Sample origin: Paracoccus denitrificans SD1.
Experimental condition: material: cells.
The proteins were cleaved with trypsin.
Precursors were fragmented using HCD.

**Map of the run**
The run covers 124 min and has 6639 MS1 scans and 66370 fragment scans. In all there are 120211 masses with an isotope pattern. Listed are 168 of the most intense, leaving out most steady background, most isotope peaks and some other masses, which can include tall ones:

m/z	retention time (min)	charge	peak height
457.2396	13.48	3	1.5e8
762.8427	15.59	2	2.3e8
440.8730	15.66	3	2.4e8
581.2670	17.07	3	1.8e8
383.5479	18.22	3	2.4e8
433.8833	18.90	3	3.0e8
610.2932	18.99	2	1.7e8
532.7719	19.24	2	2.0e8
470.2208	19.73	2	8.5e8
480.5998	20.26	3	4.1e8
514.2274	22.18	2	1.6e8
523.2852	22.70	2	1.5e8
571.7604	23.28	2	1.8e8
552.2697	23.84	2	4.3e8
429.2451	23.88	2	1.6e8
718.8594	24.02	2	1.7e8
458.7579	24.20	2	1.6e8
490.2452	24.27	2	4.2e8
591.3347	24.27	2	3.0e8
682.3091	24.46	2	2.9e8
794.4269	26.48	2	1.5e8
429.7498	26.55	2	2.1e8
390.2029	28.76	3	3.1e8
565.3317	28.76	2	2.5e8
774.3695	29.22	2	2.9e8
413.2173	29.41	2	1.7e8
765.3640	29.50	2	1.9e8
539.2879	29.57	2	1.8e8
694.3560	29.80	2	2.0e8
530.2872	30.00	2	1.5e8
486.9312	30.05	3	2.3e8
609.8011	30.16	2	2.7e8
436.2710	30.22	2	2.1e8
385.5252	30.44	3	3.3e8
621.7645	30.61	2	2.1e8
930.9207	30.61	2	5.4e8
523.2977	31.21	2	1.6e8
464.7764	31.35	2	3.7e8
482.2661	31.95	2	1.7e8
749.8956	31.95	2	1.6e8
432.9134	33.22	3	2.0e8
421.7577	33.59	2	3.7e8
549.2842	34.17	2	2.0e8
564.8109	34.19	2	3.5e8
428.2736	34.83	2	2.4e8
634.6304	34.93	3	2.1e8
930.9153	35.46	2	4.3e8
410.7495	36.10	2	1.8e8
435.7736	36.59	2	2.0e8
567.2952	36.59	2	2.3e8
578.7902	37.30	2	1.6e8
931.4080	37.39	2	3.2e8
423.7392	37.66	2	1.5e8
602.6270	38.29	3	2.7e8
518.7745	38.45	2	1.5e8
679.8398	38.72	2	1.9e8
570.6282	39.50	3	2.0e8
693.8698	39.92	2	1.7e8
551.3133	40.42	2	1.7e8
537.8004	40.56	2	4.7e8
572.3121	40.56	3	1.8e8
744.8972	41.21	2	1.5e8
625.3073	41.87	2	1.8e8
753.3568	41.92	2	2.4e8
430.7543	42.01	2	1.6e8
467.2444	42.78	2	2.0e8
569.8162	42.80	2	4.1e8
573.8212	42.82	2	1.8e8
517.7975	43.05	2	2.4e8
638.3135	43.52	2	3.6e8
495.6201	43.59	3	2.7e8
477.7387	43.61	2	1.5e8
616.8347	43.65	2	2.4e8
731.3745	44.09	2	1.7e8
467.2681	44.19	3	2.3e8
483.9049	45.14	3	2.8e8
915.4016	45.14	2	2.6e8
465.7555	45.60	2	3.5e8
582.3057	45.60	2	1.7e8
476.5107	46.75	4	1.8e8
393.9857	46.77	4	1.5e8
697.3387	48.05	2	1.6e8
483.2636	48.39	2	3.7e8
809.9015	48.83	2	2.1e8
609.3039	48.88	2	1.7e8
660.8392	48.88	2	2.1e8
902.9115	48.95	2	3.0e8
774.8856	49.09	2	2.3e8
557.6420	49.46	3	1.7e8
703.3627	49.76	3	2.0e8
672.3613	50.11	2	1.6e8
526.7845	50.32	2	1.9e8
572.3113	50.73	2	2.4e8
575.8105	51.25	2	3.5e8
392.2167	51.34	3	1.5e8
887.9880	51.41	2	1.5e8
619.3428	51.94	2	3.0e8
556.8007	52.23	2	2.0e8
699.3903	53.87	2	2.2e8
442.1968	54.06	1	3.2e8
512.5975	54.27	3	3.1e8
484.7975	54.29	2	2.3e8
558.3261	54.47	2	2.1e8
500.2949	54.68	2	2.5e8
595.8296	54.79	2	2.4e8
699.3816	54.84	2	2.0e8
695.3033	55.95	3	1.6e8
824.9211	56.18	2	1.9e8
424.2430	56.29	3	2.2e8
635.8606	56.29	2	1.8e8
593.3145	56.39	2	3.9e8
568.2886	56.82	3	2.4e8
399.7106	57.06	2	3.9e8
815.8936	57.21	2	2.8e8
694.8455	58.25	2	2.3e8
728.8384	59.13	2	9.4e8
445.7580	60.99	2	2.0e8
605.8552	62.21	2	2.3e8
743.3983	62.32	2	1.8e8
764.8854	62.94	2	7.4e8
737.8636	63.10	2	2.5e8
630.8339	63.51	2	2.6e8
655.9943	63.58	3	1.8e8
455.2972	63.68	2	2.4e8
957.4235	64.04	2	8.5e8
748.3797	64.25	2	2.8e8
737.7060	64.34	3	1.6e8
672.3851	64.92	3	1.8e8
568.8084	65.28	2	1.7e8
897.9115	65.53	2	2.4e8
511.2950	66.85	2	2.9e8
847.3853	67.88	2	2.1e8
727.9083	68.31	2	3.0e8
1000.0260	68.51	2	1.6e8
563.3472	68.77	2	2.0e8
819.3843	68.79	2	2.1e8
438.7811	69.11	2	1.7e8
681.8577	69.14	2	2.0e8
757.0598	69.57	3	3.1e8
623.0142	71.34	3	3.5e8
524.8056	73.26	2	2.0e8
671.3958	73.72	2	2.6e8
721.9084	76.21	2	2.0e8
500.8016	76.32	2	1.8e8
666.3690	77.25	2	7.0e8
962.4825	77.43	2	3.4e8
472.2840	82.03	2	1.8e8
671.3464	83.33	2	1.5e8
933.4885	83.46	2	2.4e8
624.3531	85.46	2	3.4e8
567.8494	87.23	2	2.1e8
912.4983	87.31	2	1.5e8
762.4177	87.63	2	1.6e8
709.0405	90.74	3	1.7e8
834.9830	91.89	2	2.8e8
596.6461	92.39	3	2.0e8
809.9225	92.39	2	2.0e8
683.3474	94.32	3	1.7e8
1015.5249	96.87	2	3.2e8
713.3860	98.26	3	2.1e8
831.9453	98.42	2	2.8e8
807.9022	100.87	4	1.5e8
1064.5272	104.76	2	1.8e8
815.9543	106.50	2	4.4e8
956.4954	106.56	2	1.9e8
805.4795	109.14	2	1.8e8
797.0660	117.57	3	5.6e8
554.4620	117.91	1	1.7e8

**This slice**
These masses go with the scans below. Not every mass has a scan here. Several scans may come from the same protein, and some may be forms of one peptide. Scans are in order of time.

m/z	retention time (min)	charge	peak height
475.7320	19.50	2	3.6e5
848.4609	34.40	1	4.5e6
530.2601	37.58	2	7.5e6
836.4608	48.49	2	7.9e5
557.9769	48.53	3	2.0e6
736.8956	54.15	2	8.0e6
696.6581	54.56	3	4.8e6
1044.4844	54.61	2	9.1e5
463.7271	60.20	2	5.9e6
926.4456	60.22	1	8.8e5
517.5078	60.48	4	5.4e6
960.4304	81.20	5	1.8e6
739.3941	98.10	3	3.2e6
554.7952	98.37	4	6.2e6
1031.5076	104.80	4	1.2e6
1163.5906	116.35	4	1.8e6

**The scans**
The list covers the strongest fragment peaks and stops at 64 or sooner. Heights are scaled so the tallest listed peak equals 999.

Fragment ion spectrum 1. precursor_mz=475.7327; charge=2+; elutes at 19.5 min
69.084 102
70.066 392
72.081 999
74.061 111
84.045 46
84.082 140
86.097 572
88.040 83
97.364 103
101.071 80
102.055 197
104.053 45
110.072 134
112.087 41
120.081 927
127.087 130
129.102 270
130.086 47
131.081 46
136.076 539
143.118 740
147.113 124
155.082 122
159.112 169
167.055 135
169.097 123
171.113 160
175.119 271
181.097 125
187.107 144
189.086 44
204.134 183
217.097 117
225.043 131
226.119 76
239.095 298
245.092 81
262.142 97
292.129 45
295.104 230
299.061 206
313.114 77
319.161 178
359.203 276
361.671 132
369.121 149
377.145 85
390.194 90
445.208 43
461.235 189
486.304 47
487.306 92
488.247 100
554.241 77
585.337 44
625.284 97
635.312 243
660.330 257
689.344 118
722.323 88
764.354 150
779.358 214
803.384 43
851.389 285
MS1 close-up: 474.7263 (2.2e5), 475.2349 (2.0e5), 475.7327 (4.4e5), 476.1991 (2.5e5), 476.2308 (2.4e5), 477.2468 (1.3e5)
Rank 1: VSEFEPSR
Confidence in the match: high
Peak assignments: [(175.119, "y1"), (359.203, "y3"), (488.247, "y4"), (635.312, "y5"), (764.354, "y6"), (851.389, "y7"), (187.107, "b2"), (169.097, "b2-H2O"), (445.208, "b4-H2O"), (159.112, "a2"), (70.066, "imm(P)"), (72.081, "imm(V)"), (84.045, "imm(E-H2O)"), (102.055, "imm(E)"), (112.087, "imm(R-NH3)"), (120.081, "imm(F)")]

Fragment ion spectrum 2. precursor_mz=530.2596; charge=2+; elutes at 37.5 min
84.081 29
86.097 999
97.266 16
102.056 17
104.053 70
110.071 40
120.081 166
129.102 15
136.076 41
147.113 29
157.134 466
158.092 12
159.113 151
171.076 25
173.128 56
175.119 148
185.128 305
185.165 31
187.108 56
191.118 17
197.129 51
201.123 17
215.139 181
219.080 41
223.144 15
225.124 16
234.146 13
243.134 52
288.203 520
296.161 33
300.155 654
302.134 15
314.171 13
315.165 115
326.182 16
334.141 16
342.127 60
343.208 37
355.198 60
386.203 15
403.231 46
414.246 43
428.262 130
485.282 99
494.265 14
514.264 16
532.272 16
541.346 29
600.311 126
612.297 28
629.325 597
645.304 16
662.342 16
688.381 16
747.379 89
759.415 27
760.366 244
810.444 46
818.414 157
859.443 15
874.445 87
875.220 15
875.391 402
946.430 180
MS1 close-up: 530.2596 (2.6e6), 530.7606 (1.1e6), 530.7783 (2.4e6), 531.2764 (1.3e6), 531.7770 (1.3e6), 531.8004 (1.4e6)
Rank 1: LADMPEDIR
Confidence in the match: high
Peak assignments: [(175.119, "y1"), (288.203, "y2"), (403.231, "y3"), (532.272, "y4"), (629.325, "y5"), (315.165, "y5^2+"), (760.366, "y6"), (875.391, "y7"), (946.430, "y8"), (185.128, "b2"), (300.155, "b3"), (158.092, "y1-NH3"), (386.203, "y3-NH3"), (514.264, "y4-H2O"), (612.297, "y5-NH3"), (157.134, "a2"), (342.127, "int PED"), (86.097, "imm(L/I)"), (102.056, "imm(E)"), (104.053, "imm(M)")]
Likely also present: SVDAM(+15.99)IPVGR (2+, m/z 530.78): b2 187.108, b3 302.134, y4 428.262, y5 541.346, y6 688.381, y7 759.415, y8 874.445

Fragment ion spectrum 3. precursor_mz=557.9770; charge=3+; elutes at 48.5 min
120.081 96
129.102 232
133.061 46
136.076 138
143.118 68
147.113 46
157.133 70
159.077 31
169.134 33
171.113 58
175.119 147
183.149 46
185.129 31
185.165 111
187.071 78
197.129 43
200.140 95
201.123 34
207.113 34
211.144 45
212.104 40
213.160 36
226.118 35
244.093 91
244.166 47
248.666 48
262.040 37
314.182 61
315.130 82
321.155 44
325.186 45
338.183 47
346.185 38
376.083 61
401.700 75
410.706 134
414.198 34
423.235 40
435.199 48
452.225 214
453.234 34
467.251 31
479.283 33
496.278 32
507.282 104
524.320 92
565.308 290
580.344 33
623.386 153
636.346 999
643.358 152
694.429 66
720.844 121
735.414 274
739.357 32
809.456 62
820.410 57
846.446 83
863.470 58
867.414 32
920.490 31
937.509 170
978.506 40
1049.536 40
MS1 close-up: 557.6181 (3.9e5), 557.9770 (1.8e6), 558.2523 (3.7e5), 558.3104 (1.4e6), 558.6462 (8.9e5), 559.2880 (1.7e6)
Rank 1: AKNPLVADQVAINYR
Confidence in the match: high
Peak assignments: [(175.119, "y1"), (338.183, "y2"), (452.225, "y3"), (565.308, "y4"), (636.346, "y5"), (735.414, "y6"), (863.470, "y7"), (978.506, "y8"), (1049.536, "y9"), (200.140, "b2"), (314.182, "b3"), (524.320, "b5"), (623.386, "b6"), (694.429, "b7"), (809.456, "b8"), (937.509, "b9"), (321.155, "y2-NH3"), (435.199, "y3-NH3"), (846.446, "y7-NH3"), (920.490, "b9-NH3"), (143.118, "int VA-CO"), (157.133, "int AI-CO"), (159.077, "int AD-CO"), (171.113, "int VA"), (183.149, "int PL-CO"), (185.129, "int AI"), (185.165, "int LV-CO"), (187.071, "int AD"), (211.144, "int PL"), (212.104, "int NP"), (213.160, "int LV"), (244.093, "int DQ"), (315.130, "int ADQ"), (325.186, "int NPL"), (414.198, "int VADQ"), (496.278, "int PLVAD"), (136.076, "imm(Y)")]

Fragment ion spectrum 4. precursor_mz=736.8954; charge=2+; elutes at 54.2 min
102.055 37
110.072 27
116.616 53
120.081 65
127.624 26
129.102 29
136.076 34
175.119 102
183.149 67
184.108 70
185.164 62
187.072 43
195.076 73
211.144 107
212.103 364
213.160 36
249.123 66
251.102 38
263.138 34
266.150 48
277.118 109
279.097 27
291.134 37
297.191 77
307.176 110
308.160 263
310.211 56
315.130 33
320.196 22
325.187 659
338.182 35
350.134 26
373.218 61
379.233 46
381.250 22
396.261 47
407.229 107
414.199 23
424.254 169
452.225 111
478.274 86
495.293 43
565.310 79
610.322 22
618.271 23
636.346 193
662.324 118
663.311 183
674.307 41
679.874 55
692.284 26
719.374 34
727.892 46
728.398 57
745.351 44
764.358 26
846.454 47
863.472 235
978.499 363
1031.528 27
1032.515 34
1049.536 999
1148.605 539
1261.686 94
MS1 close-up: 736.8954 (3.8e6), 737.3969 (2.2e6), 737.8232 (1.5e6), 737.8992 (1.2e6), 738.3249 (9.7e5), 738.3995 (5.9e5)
Compared with scan 3, this peptide measures about 199.13 Da lighter. Recurring here: that scan's y1, y2, y3, y4, y5, y7, y8 and y9. Moved by the same mass: that scan's b5 to 325.187 (b3 here), b6 to 424.254 (b4 here), b7 to 495.293 (b5 here), b8 to 610.322 (b6 here).
Rank 1: NPLVADQVAINYR
Confidence in the match: high
Peak assignments: [(175.119, "y1"), (338.182, "y2"), (452.225, "y3"), (565.310, "y4"), (636.346, "y5"), (863.472, "y7"), (978.499, "y8"), (1049.536, "y9"), (1148.605, "y10"), (1261.686, "y11"), (679.874, "y12^2+"), (212.103, "b2"), (325.187, "b3"), (424.254, "b4"), (495.293, "b5"), (610.322, "b6"), (846.454, "y7-NH3"), (1031.528, "y9-H2O"), (1032.515, "y9-NH3"), (195.076, "b2-NH3"), (307.176, "b3-H2O"), (308.160, "b3-NH3"), (407.229, "b4-NH3"), (184.108, "a2"), (297.191, "a3"), (396.261, "a4"), (727.892, "precursor-H2O^2+"), (183.149, "int PL-CO"), (185.164, "int LV-CO"), (187.072, "int AD"), (211.144, "int PL"), (213.160, "int LV"), (310.211, "int PLV"), (315.130, "int ADQ"), (381.250, "int PLVA"), (414.199, "int VADQ"), (136.076, "imm(Y)"), (728.398, "precursor-H2O^2+ M+1")]

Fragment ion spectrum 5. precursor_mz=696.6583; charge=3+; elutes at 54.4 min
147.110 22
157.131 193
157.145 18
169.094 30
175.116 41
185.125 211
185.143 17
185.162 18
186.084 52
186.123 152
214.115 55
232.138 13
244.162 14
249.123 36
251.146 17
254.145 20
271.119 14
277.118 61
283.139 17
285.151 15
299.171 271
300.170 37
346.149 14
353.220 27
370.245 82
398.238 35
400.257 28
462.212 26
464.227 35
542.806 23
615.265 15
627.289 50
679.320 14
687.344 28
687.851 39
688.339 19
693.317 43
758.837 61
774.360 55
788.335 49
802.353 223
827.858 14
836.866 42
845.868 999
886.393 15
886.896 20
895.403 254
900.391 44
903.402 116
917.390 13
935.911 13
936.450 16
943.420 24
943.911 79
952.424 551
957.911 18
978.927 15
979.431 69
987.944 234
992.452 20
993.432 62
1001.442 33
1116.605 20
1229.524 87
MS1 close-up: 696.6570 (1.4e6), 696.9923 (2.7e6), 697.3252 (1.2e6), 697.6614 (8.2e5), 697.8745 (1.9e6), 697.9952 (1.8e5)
Rank 1: LANVSSMRPNDEFYTMGR
Confidence in the match: high
Peak assignments: [(232.138, "y2"), (464.227, "y4"), (627.289, "y5"), (774.360, "y6"), (903.402, "y7"), (1229.524, "y10"), (615.265, "y10^2+"), (693.317, "y11^2+"), (758.837, "y12^2+"), (802.353, "y13^2+"), (845.868, "y14^2+"), (895.403, "y15^2+"), (952.424, "y16^2+"), (987.944, "y17^2+"), (299.171, "b3"), (398.238, "b4"), (836.866, "y14-H2O^2+"), (886.896, "y15-NH3^2+"), (943.420, "y16-H2O^2+"), (943.911, "y16-NH3^2+"), (979.431, "y17-NH3^2+"), (370.245, "a4"), (249.123, "int EF-CO"), (277.118, "int EF"), (462.212, "int SSMR")]

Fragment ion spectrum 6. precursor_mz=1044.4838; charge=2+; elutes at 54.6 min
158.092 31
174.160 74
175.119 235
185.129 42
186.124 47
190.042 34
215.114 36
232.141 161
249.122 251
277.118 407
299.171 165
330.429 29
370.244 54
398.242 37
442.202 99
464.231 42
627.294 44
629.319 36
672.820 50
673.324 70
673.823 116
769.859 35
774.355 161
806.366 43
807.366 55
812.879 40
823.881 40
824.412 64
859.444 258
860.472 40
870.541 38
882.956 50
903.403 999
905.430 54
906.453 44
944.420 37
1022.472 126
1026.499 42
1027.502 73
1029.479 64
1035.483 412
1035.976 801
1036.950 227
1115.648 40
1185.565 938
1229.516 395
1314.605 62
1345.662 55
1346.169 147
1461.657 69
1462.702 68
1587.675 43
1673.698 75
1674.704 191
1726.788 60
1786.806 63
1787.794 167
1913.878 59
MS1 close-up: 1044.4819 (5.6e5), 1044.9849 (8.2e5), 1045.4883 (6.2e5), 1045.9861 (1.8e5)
Same neutral mass as scan 5, at another charge and at about the same time. The peaks in common include scan 5's b3, b4, y2, y4, y5, y6, y7 and y10.
Rank 1: LANVSSMRPNDEFYTMGR
Confidence in the match: high
Peak assignments: [(175.119, "y1"), (232.141, "y2"), (464.231, "y4"), (627.294, "y5"), (774.355, "y6"), (903.403, "y7"), (1229.516, "y10"), (185.129, "b2"), (299.171, "b3"), (398.242, "b4"), (859.444, "b8"), (1185.565, "b11"), (1314.605, "b12"), (1461.657, "b13"), (812.879, "b14^2+"), (1913.878, "b17"), (158.092, "y1-NH3"), (215.114, "y2-NH3"), (1673.698, "y14-NH3"), (370.244, "a4"), (1035.483, "precursor-H2O^2+"), (1035.976, "precursor-NH3^2+"), (249.122, "int EF-CO"), (277.118, "int EF")]

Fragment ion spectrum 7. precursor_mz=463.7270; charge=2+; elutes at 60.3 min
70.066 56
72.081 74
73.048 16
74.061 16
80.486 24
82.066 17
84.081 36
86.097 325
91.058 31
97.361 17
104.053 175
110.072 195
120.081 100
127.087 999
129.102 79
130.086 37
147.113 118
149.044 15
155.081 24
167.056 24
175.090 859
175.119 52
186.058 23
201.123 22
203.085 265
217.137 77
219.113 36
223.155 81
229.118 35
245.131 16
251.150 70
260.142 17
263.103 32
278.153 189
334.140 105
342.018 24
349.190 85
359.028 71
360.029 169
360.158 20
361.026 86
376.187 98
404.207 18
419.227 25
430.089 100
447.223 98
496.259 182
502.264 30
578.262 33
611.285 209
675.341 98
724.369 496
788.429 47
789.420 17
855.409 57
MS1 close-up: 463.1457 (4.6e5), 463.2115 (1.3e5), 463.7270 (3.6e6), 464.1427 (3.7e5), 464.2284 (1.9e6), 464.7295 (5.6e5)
Rank 1: AMLDFAMK
Confidence in the match: high
Peak assignments: [(147.113, "y1"), (278.153, "y2"), (349.190, "y3"), (496.259, "y4"), (611.285, "y5"), (724.369, "y6"), (855.409, "y7"), (203.085, "b2"), (578.262, "b5"), (129.102, "y1-H2O"), (130.086, "y1-NH3"), (260.142, "y2-H2O"), (175.090, "a2"), (201.123, "int LD-CO"), (217.137, "int ML-CO"), (219.113, "int FA"), (229.118, "int LD"), (245.131, "int ML"), (263.103, "int DF"), (334.140, "int DFA"), (360.158, "int MLD"), (376.187, "int LDF"), (447.223, "int LDFA"), (84.081, "imm(K-NH3)"), (86.097, "imm(L/I)"), (104.053, "imm(M)"), (120.081, "imm(F)")]

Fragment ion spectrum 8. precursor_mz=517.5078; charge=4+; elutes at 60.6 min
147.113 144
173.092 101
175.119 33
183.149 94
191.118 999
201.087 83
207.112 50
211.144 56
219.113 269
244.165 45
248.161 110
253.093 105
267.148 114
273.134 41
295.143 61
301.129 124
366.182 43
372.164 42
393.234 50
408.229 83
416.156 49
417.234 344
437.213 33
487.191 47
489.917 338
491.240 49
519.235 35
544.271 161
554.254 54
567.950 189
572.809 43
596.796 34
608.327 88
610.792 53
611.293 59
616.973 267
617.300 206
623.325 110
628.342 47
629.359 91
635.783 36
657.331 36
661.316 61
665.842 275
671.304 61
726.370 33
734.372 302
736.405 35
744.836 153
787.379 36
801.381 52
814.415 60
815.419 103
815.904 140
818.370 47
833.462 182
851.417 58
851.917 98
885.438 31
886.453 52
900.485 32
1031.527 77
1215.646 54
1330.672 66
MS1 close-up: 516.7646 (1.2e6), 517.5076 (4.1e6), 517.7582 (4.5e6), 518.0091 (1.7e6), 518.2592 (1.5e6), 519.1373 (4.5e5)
Rank 1: AFFAYHDALMDRPGNLTK
Confidence in the match: high
Peak assignments: [(147.113, "y1"), (248.161, "y2"), (629.359, "y6"), (393.234, "y7^2+"), (900.485, "y8"), (1031.527, "y9"), (572.809, "y10^2+"), (1215.646, "y11"), (608.327, "y11^2+"), (1330.672, "y12"), (665.842, "y12^2+"), (734.372, "y13^2+"), (489.917, "y13^3+"), (815.904, "y14^2+"), (544.271, "y14^3+"), (851.417, "y15^2+"), (567.950, "y15^3+"), (616.973, "y16^3+"), (219.113, "b2"), (366.182, "b3"), (437.213, "b4"), (657.331, "y12-NH3^2+"), (191.118, "a2"), (253.093, "int HD"), (267.148, "int FF-CO"), (273.134, "int YH-CO"), (295.143, "int FF"), (301.129, "int YH"), (372.164, "int AYH"), (416.156, "int YHD"), (487.191, "int AYHD"), (519.235, "int FAYH"), (851.917, "y15^2+ M+1")]

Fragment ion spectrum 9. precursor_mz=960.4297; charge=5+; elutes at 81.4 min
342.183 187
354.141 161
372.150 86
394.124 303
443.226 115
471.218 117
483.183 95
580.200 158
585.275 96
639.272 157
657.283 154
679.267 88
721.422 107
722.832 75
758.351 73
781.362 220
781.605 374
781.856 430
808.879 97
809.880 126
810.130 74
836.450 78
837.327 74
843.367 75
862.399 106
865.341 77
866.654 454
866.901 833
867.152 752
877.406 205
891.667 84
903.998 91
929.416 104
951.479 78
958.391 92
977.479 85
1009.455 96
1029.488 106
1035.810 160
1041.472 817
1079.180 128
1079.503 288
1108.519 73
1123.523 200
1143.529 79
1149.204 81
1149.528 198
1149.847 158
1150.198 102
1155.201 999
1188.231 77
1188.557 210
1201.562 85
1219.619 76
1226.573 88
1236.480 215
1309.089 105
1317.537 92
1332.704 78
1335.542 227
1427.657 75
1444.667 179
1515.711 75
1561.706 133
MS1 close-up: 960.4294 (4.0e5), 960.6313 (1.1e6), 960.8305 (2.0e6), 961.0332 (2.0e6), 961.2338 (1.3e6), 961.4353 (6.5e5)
Rank 1: no peptide assigned

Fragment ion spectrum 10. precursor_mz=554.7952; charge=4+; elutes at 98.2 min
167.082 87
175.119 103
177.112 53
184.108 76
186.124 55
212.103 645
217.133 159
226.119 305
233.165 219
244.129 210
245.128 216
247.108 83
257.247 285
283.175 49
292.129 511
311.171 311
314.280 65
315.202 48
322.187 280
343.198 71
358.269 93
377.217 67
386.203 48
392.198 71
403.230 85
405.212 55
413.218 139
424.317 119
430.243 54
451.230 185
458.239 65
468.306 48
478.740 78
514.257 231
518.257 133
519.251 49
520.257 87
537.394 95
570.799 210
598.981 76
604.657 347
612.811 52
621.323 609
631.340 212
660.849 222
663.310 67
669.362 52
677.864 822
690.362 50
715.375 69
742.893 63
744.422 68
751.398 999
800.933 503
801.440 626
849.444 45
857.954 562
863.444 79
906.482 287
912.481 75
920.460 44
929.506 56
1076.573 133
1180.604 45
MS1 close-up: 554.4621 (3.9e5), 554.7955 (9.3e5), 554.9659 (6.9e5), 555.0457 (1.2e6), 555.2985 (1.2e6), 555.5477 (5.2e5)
Rank 1: SGFIPNVFLTLAHRPDEFR
Confidence in the match: high
Peak assignments: [(175.119, "y1"), (322.187, "y2"), (451.230, "y3"), (226.119, "y3^2+"), (663.310, "y5"), (478.740, "y7^2+"), (514.257, "y8^2+"), (570.799, "y9^2+"), (621.323, "y10^2+"), (677.864, "y11^2+"), (751.398, "y12^2+"), (800.933, "y13^2+"), (857.954, "y14^2+"), (906.482, "y15^2+"), (604.657, "y15^3+"), (292.129, "b3"), (405.212, "b4"), (715.375, "b7"), (1076.573, "b10"), (612.811, "y10-NH3^2+"), (849.444, "y14-NH3^2+"), (377.217, "a4"), (184.108, "int PN-CO"), (212.103, "int PN"), (311.171, "int PNV"), (458.239, "int PNVF"), (801.440, "y13^2+ M+1")]
Likely also present: GSVVPFFQGLIDQGAK (3+, m/z 554.97): b3 244.129, b4 343.198, y4 403.230, y5 518.257, y6 631.340, y7 744.422, y9 929.506

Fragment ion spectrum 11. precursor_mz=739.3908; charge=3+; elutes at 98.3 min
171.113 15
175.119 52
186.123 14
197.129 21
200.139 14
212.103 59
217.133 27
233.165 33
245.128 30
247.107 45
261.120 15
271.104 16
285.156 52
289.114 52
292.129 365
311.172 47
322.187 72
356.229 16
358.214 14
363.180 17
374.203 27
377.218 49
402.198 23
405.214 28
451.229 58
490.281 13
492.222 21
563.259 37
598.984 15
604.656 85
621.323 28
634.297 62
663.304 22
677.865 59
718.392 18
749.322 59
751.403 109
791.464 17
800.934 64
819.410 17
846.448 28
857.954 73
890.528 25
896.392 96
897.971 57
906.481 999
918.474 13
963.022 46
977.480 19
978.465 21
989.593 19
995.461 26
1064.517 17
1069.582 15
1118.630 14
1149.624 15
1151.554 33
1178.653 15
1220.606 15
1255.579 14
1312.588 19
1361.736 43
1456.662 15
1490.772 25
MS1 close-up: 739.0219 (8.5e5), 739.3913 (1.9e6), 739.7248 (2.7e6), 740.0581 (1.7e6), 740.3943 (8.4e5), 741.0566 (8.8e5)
The same neutral mass as scan 10, in a different charge state and at about the same time. Recurring here: that scan's y3, y5, y10^2+, y11^2+, y12^2+, y13^2+, y14^2+ and y15^2+.
Rank 1: SGFIPNVFLTLAHRPDEFR
Confidence in the match: high
Peak assignments: [(175.119, "y1"), (322.187, "y2"), (451.229, "y3"), (663.304, "y5"), (819.410, "y6"), (621.323, "y10^2+"), (677.865, "y11^2+"), (751.403, "y12^2+"), (800.934, "y13^2+"), (857.954, "y14^2+"), (906.481, "y15^2+"), (963.022, "y16^2+"), (292.129, "b3"), (405.214, "b4"), (897.971, "y15-NH3^2+"), (377.218, "a4"), (212.103, "int PN"), (311.172, "int PNV"), (358.214, "int FIP")]

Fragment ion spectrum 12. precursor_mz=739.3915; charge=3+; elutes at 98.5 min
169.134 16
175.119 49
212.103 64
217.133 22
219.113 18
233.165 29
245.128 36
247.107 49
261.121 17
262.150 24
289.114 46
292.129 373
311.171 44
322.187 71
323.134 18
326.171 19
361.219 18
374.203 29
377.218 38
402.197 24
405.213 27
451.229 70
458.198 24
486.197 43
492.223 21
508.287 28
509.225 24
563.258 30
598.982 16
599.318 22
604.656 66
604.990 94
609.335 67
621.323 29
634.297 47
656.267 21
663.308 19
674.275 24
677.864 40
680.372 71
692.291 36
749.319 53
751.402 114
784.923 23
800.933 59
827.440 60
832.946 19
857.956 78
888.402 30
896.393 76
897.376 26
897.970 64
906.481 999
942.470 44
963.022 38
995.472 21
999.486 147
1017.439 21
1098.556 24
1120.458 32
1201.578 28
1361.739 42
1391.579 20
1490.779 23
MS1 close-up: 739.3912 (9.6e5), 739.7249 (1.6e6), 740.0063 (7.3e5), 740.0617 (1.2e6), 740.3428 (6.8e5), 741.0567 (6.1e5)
Same neutral mass as scan 10, at another charge and at about the same time. Shared peaks include that scan's y3, y5, y10^2+, y11^2+, y12^2+, y13^2+, y14^2+ and y15^2+.
Rank 1: SGFIPNVFLTLAHRPDEFR
Confidence in the match: high
Peak assignments: [(175.119, "y1"), (322.187, "y2"), (451.229, "y3"), (663.308, "y5"), (621.323, "y10^2+"), (677.864, "y11^2+"), (751.402, "y12^2+"), (800.933, "y13^2+"), (857.956, "y14^2+"), (906.481, "y15^2+"), (963.022, "y16^2+"), (292.129, "b3"), (405.213, "b4"), (897.970, "y15-NH3^2+"), (377.218, "a4"), (212.103, "int PN"), (311.171, "int PNV")]

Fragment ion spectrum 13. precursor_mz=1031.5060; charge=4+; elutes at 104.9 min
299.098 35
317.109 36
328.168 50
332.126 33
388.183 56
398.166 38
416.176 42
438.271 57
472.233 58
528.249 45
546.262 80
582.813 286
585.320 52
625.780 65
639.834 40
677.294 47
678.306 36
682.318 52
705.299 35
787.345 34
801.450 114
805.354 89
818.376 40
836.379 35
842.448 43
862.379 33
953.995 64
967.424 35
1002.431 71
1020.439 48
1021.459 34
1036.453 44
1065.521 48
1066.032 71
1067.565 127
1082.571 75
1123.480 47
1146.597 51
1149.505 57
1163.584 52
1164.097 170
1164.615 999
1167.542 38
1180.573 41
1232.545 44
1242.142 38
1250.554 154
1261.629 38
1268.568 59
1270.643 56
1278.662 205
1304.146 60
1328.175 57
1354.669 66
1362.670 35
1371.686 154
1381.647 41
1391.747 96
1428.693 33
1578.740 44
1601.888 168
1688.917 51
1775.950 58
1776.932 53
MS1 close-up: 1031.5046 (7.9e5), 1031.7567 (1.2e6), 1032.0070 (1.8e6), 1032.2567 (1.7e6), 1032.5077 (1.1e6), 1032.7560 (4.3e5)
Rank 1: unassigned

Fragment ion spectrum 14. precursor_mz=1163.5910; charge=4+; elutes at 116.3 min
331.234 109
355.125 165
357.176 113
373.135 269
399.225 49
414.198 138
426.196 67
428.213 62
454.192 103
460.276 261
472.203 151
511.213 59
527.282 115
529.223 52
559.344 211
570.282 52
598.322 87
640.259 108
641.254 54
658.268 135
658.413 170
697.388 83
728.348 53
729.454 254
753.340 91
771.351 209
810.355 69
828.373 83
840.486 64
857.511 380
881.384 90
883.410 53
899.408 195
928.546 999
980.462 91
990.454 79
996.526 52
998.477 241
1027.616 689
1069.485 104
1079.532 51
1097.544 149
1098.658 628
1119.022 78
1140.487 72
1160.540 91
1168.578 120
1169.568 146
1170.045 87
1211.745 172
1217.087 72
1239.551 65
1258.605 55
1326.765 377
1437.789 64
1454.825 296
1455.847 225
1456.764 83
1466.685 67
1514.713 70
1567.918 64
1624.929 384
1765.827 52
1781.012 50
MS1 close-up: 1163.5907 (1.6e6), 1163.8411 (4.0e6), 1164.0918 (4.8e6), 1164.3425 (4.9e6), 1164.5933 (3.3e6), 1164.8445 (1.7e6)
Rank 1: unassigned

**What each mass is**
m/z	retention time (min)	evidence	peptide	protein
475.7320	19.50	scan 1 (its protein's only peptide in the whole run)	VSEFEPSR	bpt (rests on one peptide)
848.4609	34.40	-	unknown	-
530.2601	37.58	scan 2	LADMPEDIR	Uncharacterized peroxidase-related enzyme (A1BAW1)
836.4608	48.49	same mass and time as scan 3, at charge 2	AKNPLVADQVAINYR	Uncharacterized peroxidase-related enzyme (A1BAW1)
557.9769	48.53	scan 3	AKNPLVADQVAINYR	Uncharacterized peroxidase-related enzyme (A1BAW1)
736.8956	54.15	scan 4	NPLVADQVAINYR	Uncharacterized peroxidase-related enzyme (A1BAW1)
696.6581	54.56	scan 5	LANVSSMRPNDEFYTMGR	Uncharacterized peroxidase-related enzyme (A1BAW1)
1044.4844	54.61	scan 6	LANVSSMRPNDEFYTMGR	Uncharacterized peroxidase-related enzyme (A1BAW1)
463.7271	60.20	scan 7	AMLDFAMK	Uncharacterized peroxidase-related enzyme (A1BAW1)
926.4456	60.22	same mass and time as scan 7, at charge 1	AMLDFAMK	Uncharacterized peroxidase-related enzyme (A1BAW1)
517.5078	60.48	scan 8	AFFAYHDALMDRPGNLTK	Uncharacterized peroxidase-related enzyme (A1BAW1)
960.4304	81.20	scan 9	unknown	-
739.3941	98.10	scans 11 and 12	SGFIPNVFLTLAHRPDEFR	Uncharacterized peroxidase-related enzyme (A1BAW1)
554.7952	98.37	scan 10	SGFIPNVFLTLAHRPDEFR	Uncharacterized peroxidase-related enzyme (A1BAW1)
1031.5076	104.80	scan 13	unknown	-
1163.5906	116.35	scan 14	unknown	-

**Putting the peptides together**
- Scans 2, 3, 4, 5, 6, 7, 8, 10, 11 and 12: 7 peptides of Uncharacterized peroxidase-related enzyme (Pden_4592, A1BAW1). These scans cover residues 17-25, 35-71, 102-116, 126-133 and 175-192 of its 192 residues.